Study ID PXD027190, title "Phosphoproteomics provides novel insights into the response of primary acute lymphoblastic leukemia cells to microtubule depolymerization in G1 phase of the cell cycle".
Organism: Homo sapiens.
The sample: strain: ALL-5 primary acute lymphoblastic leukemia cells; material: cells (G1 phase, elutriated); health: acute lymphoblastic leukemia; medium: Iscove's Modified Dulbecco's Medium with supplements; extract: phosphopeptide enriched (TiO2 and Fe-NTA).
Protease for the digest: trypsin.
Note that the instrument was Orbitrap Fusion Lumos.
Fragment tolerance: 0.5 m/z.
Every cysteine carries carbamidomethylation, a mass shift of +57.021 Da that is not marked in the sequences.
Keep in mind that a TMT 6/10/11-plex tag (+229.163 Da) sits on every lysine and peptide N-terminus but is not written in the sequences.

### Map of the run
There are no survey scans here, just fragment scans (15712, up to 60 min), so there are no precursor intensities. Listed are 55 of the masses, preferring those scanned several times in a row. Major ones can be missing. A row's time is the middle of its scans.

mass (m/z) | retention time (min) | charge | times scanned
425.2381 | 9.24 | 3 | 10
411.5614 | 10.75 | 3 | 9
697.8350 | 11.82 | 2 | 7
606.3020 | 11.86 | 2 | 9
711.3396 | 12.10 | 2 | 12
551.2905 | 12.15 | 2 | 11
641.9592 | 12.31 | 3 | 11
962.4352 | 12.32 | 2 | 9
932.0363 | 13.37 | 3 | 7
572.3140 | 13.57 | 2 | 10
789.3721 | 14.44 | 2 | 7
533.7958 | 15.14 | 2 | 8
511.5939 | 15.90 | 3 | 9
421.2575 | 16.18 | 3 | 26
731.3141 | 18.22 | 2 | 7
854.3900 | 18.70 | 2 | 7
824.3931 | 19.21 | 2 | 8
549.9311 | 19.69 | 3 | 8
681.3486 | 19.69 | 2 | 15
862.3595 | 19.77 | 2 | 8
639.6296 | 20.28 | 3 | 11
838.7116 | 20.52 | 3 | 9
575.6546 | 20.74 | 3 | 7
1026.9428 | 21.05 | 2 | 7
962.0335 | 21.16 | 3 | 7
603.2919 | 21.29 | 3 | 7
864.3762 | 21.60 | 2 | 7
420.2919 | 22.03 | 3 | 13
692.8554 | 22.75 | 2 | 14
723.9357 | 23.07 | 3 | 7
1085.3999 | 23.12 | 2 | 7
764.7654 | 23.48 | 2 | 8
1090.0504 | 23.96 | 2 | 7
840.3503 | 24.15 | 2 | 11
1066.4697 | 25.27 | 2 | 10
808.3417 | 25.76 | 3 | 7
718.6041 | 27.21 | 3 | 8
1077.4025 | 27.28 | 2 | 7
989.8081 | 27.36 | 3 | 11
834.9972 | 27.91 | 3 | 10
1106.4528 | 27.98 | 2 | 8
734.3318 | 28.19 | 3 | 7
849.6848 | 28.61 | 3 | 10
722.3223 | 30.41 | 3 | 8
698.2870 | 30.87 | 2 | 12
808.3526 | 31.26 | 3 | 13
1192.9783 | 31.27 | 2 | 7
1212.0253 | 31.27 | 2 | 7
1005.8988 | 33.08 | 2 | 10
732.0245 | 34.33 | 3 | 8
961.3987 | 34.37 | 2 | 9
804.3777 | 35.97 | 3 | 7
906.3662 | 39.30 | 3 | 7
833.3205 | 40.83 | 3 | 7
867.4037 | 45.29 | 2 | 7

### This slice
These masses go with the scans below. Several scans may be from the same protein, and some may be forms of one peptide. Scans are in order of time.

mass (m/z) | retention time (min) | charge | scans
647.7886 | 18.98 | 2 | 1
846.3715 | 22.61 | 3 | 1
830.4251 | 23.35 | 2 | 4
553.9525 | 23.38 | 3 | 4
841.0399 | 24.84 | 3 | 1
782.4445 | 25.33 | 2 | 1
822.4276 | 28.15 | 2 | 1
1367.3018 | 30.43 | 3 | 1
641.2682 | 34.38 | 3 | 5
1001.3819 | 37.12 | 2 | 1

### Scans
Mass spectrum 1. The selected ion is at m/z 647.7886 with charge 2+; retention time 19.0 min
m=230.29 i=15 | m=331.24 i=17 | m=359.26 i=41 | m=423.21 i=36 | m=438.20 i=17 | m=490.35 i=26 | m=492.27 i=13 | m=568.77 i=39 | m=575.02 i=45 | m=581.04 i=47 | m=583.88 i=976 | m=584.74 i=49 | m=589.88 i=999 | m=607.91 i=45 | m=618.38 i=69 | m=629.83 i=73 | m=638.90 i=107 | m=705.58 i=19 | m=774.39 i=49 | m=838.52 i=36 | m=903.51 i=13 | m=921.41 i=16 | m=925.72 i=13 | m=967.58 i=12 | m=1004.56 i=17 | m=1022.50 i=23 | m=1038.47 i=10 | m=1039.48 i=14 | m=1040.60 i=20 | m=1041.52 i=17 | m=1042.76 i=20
Rank 1: EMQSS[+79.9663]FTR [90%] / EMQS[+79.9663]SFTR [5%]
The doubt is over which residue is modified.
Fragment annotation for the leading candidate: b1 at 359.26; y3 at 423.21; b2 at 490.35; y4-98 at 492.27; y4 at 589.88; b3 at 618.38; parent-18^2+ at 638.90; b5-98 at 774.39; y7-98 at 838.52; b6-98 at 921.41; b7-98 at 1022.50

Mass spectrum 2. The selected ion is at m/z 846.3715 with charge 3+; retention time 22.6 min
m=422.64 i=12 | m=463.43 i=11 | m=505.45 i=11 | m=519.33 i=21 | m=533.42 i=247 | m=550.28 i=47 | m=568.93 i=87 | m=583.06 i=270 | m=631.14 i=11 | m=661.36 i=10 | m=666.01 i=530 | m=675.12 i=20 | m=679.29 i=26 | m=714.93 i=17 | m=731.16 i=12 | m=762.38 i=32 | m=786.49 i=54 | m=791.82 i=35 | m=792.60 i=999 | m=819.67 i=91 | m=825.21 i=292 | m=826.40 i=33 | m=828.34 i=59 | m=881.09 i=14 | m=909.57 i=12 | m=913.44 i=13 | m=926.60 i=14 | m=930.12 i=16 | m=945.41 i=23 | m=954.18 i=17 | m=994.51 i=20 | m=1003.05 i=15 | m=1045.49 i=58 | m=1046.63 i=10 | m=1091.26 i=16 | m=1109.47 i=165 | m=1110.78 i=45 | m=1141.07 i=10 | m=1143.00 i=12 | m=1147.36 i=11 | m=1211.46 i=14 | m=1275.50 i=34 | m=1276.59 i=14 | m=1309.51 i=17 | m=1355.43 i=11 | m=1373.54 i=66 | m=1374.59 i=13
Rank 1: SSETGAFRVPS[+79.9663]PGM[+15.9949]EEAGCSR [99%]
Fragment annotation: b8^2+ or b3 at 533.42; y5 at 550.28; b9^2+ at 583.06; b11-98^2+ at 666.01; y6 at 679.29; b6 at 762.38; b13^2+ at 791.82; b16-98^2+ at 945.41; y10 at 1109.47; y12-98 at 1275.50; y12 at 1373.54; y13-98 at 1374.59

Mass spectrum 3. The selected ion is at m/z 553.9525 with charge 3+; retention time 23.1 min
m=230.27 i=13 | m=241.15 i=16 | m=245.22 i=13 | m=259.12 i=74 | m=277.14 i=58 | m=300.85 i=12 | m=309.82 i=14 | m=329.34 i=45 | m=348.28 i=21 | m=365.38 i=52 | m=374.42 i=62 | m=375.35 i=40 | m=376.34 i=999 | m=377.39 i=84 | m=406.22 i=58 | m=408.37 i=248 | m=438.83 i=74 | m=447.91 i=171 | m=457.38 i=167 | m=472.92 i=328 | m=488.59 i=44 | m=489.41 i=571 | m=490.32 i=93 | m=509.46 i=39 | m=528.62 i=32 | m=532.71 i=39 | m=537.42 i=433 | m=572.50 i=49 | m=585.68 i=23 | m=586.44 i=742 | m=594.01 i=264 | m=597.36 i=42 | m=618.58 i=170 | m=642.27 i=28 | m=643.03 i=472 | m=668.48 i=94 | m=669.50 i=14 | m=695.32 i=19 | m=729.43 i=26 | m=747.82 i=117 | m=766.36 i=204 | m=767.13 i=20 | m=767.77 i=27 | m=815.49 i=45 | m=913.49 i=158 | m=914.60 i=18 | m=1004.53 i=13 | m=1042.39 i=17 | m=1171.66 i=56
Rank 1: QGS[+79.9663]LAM[+15.9949]EELK [99%]
Fragment annotation: y4^2+ at 374.42; y1 at 376.34; y1 isotope at 377.39; b6-98^2+ at 408.37; y5-18^2+ at 438.83; y5^2+ at 447.91; b6^2+ at 457.38; b7-98^2+ at 472.92; y2 at 489.41; y2 isotope at 490.32; b8-98^2+ at 537.42; b8^2+ at 586.44; b9-98^2+ at 594.01; b4-98 at 597.36; y3 at 618.58; b9^2+ at 643.03; b5-98 at 668.48; b5-98 isotope at 669.50; y4-18 at 729.43; y4 at 747.82; b5 at 766.36; b6-98 at 815.49; b6 at 913.49; b6 isotope at 914.60; b8 at 1171.66

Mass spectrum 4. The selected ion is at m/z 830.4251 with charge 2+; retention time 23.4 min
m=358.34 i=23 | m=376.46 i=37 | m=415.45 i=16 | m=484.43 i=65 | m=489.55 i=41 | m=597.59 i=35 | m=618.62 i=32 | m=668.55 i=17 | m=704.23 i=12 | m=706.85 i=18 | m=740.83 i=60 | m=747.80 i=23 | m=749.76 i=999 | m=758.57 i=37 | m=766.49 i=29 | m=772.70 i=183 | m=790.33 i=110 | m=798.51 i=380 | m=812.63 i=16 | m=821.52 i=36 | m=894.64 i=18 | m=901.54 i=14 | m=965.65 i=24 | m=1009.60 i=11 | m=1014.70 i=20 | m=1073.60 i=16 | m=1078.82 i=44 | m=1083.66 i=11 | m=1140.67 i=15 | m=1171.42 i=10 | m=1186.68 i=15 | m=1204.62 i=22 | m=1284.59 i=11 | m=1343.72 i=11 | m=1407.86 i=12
Same neutral mass as scan 3, at another charge and at about the same time. The peaks in common include scan 3's b5, y1, y2, y3 and y4.
Rank 1: QGS[+79.9663]LAM[+15.9949]EELK [99%]
Fragment annotation: y1 at 376.46; b2 at 415.45; b3-98 at 484.43; y2 at 489.55; b4-98 at 597.59; y3 at 618.62; b5-98 at 668.55; y4 at 747.80; b5 at 766.49; parent-18^2+ at 821.52; y6 at 965.65; b8-98 at 1073.60; y7 at 1078.82; b9-98 at 1186.68

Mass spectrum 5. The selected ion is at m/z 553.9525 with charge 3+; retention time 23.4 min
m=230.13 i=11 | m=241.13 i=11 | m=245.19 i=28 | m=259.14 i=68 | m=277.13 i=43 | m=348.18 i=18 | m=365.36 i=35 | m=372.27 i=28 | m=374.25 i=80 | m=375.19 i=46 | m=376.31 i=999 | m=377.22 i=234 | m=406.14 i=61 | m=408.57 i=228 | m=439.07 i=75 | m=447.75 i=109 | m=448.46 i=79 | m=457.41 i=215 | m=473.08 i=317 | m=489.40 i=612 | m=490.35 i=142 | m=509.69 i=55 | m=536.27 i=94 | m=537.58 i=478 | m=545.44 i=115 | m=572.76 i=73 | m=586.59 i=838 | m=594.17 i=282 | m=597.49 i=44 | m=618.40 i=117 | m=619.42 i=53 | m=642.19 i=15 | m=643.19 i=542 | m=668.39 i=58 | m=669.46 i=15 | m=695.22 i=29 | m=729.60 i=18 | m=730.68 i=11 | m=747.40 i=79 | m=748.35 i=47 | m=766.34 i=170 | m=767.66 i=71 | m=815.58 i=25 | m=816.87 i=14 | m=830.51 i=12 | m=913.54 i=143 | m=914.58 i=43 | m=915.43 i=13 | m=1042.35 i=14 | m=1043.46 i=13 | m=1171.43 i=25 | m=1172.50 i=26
The same precursor as scan 3 and at about the same time. The peaks in common include that scan's b8^2+, b9^2+, y1, y2, y3, y4, y4^2+ and y5^2+.
Rank 1: QGS[+79.9663]LAM[+15.9949]EELK [99%]
Fragment annotation: y2^2+ at 245.19; y4^2+ at 374.25; y1 at 376.31; y1 isotope at 377.22; b6-98^2+ at 408.57; y5^2+ at 447.75; b6^2+ at 457.41; b7-98^2+ at 473.08; y2 at 489.40; y2 isotope at 490.35; b8-98^2+ at 537.58; b8^2+ at 586.59; b9-98^2+ at 594.17; b4-98 at 597.49; y3 at 618.40; y3 isotope at 619.42; b9^2+ at 643.19; b5-98 at 668.39; b5-98 isotope at 669.46; b4 at 695.22; y4 at 747.40; b5 at 766.34; b6-98 at 815.58; b6 at 913.54; b6 isotope at 914.58; b8 at 1171.43

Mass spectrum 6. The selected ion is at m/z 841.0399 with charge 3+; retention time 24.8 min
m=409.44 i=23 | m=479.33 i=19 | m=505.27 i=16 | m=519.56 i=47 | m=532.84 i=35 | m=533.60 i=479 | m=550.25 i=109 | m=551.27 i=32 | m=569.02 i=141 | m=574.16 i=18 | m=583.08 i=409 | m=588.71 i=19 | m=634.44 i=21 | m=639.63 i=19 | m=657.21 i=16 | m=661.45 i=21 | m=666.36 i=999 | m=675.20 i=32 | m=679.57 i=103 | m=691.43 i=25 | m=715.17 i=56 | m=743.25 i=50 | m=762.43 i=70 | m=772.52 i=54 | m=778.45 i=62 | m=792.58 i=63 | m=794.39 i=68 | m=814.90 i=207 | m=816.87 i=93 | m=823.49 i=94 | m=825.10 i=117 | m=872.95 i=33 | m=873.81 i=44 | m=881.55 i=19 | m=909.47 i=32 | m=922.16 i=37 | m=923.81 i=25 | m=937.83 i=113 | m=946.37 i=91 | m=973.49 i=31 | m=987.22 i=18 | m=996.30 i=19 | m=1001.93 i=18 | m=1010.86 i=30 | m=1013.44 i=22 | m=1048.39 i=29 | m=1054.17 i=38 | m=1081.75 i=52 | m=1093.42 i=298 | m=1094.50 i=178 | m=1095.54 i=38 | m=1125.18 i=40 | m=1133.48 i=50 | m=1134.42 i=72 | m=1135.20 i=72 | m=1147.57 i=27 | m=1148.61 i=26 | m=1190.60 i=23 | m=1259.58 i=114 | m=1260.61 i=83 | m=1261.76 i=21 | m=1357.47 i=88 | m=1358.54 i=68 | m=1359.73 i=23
Relative to scan 2, this peptide measures about 15.99 Da lighter. Shared peaks include that scan's b6, b9^2+ and y5. Shifted by that mass: scan 2's y10 to 1093.42, y12 to 1357.47.
Rank 1: SSETGAFRVPS[+79.9663]PGMEEAGCSR [99%]
Fragment annotation: y4 at 479.33; b8^2+ at 533.60; y5 at 550.25; y5 isotope at 551.27; b9^2+ at 583.08; b4 at 634.44; y12^2+ or y6 at 679.57; b5 at 691.43; b13-98^2+ at 743.25; b6 at 762.43; b15-98^2+ at 872.95; b7 at 909.47; b15^2+ at 922.16; b16-98^2+ at 937.83; y18-98^2+ at 946.37; y20-98^2+ at 1054.17; b19-98^2+ at 1081.75; y10 at 1093.42; y10 isotope at 1094.50; b20-98^2+ at 1125.18; b9-17 at 1147.57; y12-98 at 1259.58; y12 at 1357.47

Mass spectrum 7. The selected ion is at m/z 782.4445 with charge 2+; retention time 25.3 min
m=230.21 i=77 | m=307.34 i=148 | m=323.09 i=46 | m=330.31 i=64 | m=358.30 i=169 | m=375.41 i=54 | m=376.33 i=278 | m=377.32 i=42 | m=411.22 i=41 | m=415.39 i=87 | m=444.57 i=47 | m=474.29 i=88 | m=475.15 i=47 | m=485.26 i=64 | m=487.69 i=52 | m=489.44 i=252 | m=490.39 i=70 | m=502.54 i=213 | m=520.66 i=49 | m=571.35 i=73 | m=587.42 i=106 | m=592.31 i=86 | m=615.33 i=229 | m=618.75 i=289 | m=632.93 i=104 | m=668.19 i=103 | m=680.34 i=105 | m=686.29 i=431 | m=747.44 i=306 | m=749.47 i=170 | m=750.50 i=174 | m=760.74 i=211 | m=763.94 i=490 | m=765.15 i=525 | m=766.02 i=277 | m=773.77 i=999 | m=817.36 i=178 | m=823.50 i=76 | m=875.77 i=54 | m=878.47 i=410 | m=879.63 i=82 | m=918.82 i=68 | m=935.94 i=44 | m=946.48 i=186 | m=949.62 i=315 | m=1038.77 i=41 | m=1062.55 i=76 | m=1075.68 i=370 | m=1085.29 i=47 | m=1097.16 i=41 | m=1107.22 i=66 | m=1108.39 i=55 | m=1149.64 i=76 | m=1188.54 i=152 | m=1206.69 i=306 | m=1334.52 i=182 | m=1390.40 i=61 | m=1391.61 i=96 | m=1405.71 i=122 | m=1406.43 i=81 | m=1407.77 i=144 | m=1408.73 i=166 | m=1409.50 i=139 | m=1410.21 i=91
Against scan 4, the neutral mass is about 95.96 Da lighter. Recurring here: scan 4's b2, y1, y2 and y4.
Rank 1: QGSLAMEELK [99%]
Fragment annotation: a1 at 330.31; b1 at 358.30; y1 at 376.33; y1 isotope at 377.32; b2 at 415.39; a3 at 474.29; b3-17 at 485.26; y2 at 489.44; y2 isotope at 490.39; b3 at 502.54; a4 at 587.42; b4 at 615.33; b5 at 686.29; y4 at 747.44; parent-18^2+ at 773.77; b6 at 817.36; y5 at 878.47; y5 isotope at 879.63; b7 at 946.48; y6 at 949.62; y7 at 1062.55; b8 at 1075.68; y8 at 1149.64; b9 at 1188.54; y9 at 1206.69

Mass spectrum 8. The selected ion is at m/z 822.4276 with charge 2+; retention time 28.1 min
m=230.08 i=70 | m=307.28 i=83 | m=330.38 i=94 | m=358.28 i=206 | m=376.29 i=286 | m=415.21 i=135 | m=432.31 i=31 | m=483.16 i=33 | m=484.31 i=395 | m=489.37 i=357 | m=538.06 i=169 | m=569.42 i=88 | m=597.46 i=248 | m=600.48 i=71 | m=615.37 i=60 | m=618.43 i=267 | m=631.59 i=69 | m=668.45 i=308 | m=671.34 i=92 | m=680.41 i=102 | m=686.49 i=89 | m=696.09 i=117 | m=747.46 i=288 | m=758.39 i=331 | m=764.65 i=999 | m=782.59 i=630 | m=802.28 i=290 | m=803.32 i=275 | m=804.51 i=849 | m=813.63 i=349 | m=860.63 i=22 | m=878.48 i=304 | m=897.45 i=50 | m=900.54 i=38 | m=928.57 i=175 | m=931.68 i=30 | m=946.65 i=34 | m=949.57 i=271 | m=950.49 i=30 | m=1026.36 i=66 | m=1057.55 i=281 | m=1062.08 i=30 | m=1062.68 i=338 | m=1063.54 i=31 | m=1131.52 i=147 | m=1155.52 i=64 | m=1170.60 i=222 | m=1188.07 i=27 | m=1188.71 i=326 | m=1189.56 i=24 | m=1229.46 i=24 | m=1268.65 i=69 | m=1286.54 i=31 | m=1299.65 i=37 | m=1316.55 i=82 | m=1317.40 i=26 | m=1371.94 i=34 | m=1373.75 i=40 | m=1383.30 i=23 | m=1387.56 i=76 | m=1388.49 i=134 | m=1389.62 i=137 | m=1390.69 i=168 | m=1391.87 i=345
Relative to scan 4, this peptide measures about 16.00 Da lighter. Recurring here: that scan's b2, y1, y2, y3 and y4. Moved by the same mass: that scan's y6 to 949.57, y7 to 1062.68.
Rank 1: QGS[+79.9663]LAMEELK [99%]
Fragment annotation: a1 at 330.38; b1 at 358.28; y1 at 376.29; b2 at 415.21; b3-98 at 484.31; y2 at 489.37; b4-98 at 597.46; y3-18 at 600.48; y8^2+ at 615.37; y3 at 618.43; b5-98 at 668.45; y4 at 747.46; parent-18^2+ at 813.63; y5-18 at 860.63; y5 at 878.48; b6 at 897.45; b7-98 at 928.57; y6-18 at 931.68; y6 at 949.57; y6 isotope at 950.49; b7 at 1026.36; b8-98 at 1057.55; y7 at 1062.68; y7 isotope at 1063.54; y8-98 at 1131.52; b8 at 1155.52; b9-98 at 1170.60; y9-98 at 1188.71; y9-98 isotope at 1189.56; y9 at 1286.54

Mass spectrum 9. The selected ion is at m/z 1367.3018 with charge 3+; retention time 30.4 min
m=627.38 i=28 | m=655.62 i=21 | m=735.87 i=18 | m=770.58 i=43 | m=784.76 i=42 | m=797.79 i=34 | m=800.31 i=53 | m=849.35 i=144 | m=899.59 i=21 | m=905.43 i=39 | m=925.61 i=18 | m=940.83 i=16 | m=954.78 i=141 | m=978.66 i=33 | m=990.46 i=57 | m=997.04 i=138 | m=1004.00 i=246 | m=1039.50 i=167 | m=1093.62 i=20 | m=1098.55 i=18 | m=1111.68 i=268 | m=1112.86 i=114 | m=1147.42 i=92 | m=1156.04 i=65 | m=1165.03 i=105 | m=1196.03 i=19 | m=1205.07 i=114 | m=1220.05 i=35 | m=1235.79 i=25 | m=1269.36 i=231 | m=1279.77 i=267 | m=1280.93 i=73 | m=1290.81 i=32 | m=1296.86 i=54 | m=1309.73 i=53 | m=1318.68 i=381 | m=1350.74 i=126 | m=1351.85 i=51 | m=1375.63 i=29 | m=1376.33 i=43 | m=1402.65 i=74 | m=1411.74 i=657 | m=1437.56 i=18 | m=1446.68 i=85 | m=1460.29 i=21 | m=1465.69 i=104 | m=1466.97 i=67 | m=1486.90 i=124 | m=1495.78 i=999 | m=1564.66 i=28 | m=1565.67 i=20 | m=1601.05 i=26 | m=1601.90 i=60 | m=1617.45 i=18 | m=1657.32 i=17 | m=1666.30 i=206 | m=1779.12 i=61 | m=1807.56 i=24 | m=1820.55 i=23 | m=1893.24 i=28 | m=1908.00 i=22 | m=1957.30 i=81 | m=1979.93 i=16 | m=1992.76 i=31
Rank 1: SGSGPS[+79.9663]LKGEEEPLVASEDGAVDAPAPDEPEGGDGAAP [40%] / S[+79.9663]GSGPSLKGEEEPLVASEDGAVDAPAPDEPEGGDGAAP [30%] / SGS[+79.9663]GPSLKGEEEPLVASEDGAVDAPAPDEPEGGDGAAP [25%]
The doubt is over which residue is modified.
Fragment annotation for the leading candidate: y9 at 770.58; b11^2+ at 784.76; b12-98^2+ at 800.31; b12^2+ at 849.35; y10 at 899.59; b14-98^2+ at 905.43; b16-98^2+ at 990.46; b15^2+ at 1004.00; b16^2+ at 1039.50; y12 at 1111.68; y12 isotope at 1112.86; b18^2+ at 1147.42; b19-98^2+ at 1156.04; b19^2+ at 1205.07; b21-98^2+ at 1220.05; b8-17 at 1235.79; y14 at 1279.77; y14 isotope at 1280.93; y15 at 1350.74; y15 isotope at 1351.85; b26-98^2+ at 1446.68; y16 at 1465.69; y17 at 1564.66; y17 isotope at 1565.67; b31^2+ at 1779.12; b32^2+ at 1807.56; y35^2+ at 1820.55; b36^2+ at 1957.30

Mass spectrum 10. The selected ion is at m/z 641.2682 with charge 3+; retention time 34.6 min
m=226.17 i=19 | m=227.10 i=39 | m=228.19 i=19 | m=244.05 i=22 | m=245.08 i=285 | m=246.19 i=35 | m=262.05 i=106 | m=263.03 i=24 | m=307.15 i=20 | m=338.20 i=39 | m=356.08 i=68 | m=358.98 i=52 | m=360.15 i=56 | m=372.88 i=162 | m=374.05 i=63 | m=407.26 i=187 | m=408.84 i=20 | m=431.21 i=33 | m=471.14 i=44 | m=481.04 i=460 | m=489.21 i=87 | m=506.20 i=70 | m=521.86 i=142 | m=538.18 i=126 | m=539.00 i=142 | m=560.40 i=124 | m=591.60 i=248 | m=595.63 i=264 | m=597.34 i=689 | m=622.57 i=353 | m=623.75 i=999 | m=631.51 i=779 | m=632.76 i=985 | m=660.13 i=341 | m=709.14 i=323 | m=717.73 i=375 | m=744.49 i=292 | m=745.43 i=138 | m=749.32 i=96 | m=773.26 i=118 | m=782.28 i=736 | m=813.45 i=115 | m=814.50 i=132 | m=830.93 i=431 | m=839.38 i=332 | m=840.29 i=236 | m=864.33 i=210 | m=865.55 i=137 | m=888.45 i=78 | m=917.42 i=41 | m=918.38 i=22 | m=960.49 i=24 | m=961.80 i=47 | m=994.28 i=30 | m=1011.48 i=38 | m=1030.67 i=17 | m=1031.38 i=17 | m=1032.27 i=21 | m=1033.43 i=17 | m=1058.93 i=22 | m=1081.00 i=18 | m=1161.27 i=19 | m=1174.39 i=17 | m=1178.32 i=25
Rank 1: NSSLLS[+79.9663]FDNEDENE [95%]
Fragment annotation: y2-18 at 244.05; y2-17 at 245.08; y2 at 262.05; b5^2+ at 372.88; b2 at 431.21; b7-98^2+ at 481.04; y4-17 at 489.21; y4 at 506.20; b8-98^2+ at 538.18; b9-98^2+ at 595.63; b4 at 631.51; b10-98^2+ at 660.13; b10^2+ at 709.14; b11-98^2+ at 717.73; b5 at 744.49; b5 isotope at 745.43; y6 at 749.32; b12-98^2+ at 782.28; b6-98 at 813.45; b12^2+ at 830.93; b13-98^2+ at 839.38; y7 at 864.33; b7-98 at 960.49; y8 at 1011.48; y9 at 1178.32

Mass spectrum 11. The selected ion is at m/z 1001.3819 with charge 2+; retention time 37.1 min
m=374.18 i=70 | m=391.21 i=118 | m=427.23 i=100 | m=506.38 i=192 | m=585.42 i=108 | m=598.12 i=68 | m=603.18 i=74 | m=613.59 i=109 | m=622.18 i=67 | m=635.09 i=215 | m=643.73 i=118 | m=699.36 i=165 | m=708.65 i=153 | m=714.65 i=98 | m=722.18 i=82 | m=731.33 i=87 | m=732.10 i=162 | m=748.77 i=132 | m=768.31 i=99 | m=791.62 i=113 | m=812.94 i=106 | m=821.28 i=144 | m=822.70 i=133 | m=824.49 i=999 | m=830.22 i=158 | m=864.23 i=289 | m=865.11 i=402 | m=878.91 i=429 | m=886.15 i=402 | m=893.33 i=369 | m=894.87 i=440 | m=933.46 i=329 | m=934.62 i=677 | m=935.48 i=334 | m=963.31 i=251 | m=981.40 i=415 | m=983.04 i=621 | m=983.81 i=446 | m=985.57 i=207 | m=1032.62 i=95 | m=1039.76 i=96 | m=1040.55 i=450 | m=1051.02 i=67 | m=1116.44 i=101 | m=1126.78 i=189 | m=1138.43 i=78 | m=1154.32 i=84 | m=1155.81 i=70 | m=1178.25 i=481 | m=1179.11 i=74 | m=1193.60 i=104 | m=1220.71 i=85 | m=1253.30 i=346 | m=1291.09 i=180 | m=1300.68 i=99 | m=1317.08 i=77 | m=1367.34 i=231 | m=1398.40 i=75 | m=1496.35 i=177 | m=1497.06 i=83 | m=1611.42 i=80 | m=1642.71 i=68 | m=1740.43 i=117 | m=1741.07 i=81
Compared with scan 10, this peptide measures about 79.97 Da heavier. Shared peaks include scan 10's y7 and y9. Moved by the same mass: scan 10's b5 to 824.49.
Rank 1: NSS[+79.9663]LLS[+79.9663]FDNEDENE [50%] / NS[+79.9663]SLLS[+79.9663]FDNEDENE [45%]
The doubt is over which residue is modified.
Fragment annotation for the leading candidate: y3-17 at 374.18; y3 at 391.21; b3 at 598.12; y5 at 635.09; y6-17 at 732.10; b5 at 824.49; y7 at 864.23; b6-98 at 893.33; a6 at 963.31; b7-98 at 1040.55; b7 at 1138.43; y9 at 1178.25; y9 isotope at 1179.11; b8 at 1253.30; y10 at 1291.09; b9 at 1367.34; b10-98 at 1398.40; b10 at 1496.35; b11 at 1611.42; b12-98 at 1642.71; b12 at 1740.43

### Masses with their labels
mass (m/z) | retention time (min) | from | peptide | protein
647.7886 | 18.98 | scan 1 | EMQSS[+79.9663]FTR (site uncertain) | UIMC1
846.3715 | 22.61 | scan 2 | SSETGAFRVPS[+79.9663]PGM[+15.9949]EEAGCSR | UIMC1
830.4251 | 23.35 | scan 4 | QGS[+79.9663]LAM[+15.9949]EELK | SPN
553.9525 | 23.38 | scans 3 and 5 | QGS[+79.9663]LAM[+15.9949]EELK | SPN
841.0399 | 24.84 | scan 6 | SSETGAFRVPS[+79.9663]PGMEEAGCSR | UIMC1
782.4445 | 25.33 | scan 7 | QGSLAMEELK | SPN
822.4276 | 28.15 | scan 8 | QGS[+79.9663]LAMEELK | SPN
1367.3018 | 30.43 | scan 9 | SGSGPS[+79.9663]LKGEEEPLVASEDGAVDAPAPDEPEGGDGAAP (site uncertain) | SPN
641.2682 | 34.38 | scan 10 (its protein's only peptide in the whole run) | NSSLLS[+79.9663]FDNEDENE | KIAA1143 (rests on one peptide)
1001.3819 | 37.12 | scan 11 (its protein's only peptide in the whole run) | NSS[+79.9663]LLS[+79.9663]FDNEDENE (site uncertain) | KIAA1143 (rests on one peptide)

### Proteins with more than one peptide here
- Scans 1, 2 and 6: 2 peptides of BRCA1-A complex subunit RAP80 (UIMC1, Q96RL1). These scans cover residues 643-671 of its 719 residues.
- Scans 3, 4, 5, 7, 8 and 9: 2 peptides of Leukosialin (SPN, P16150). These scans cover residues 353-400 of its 400 residues.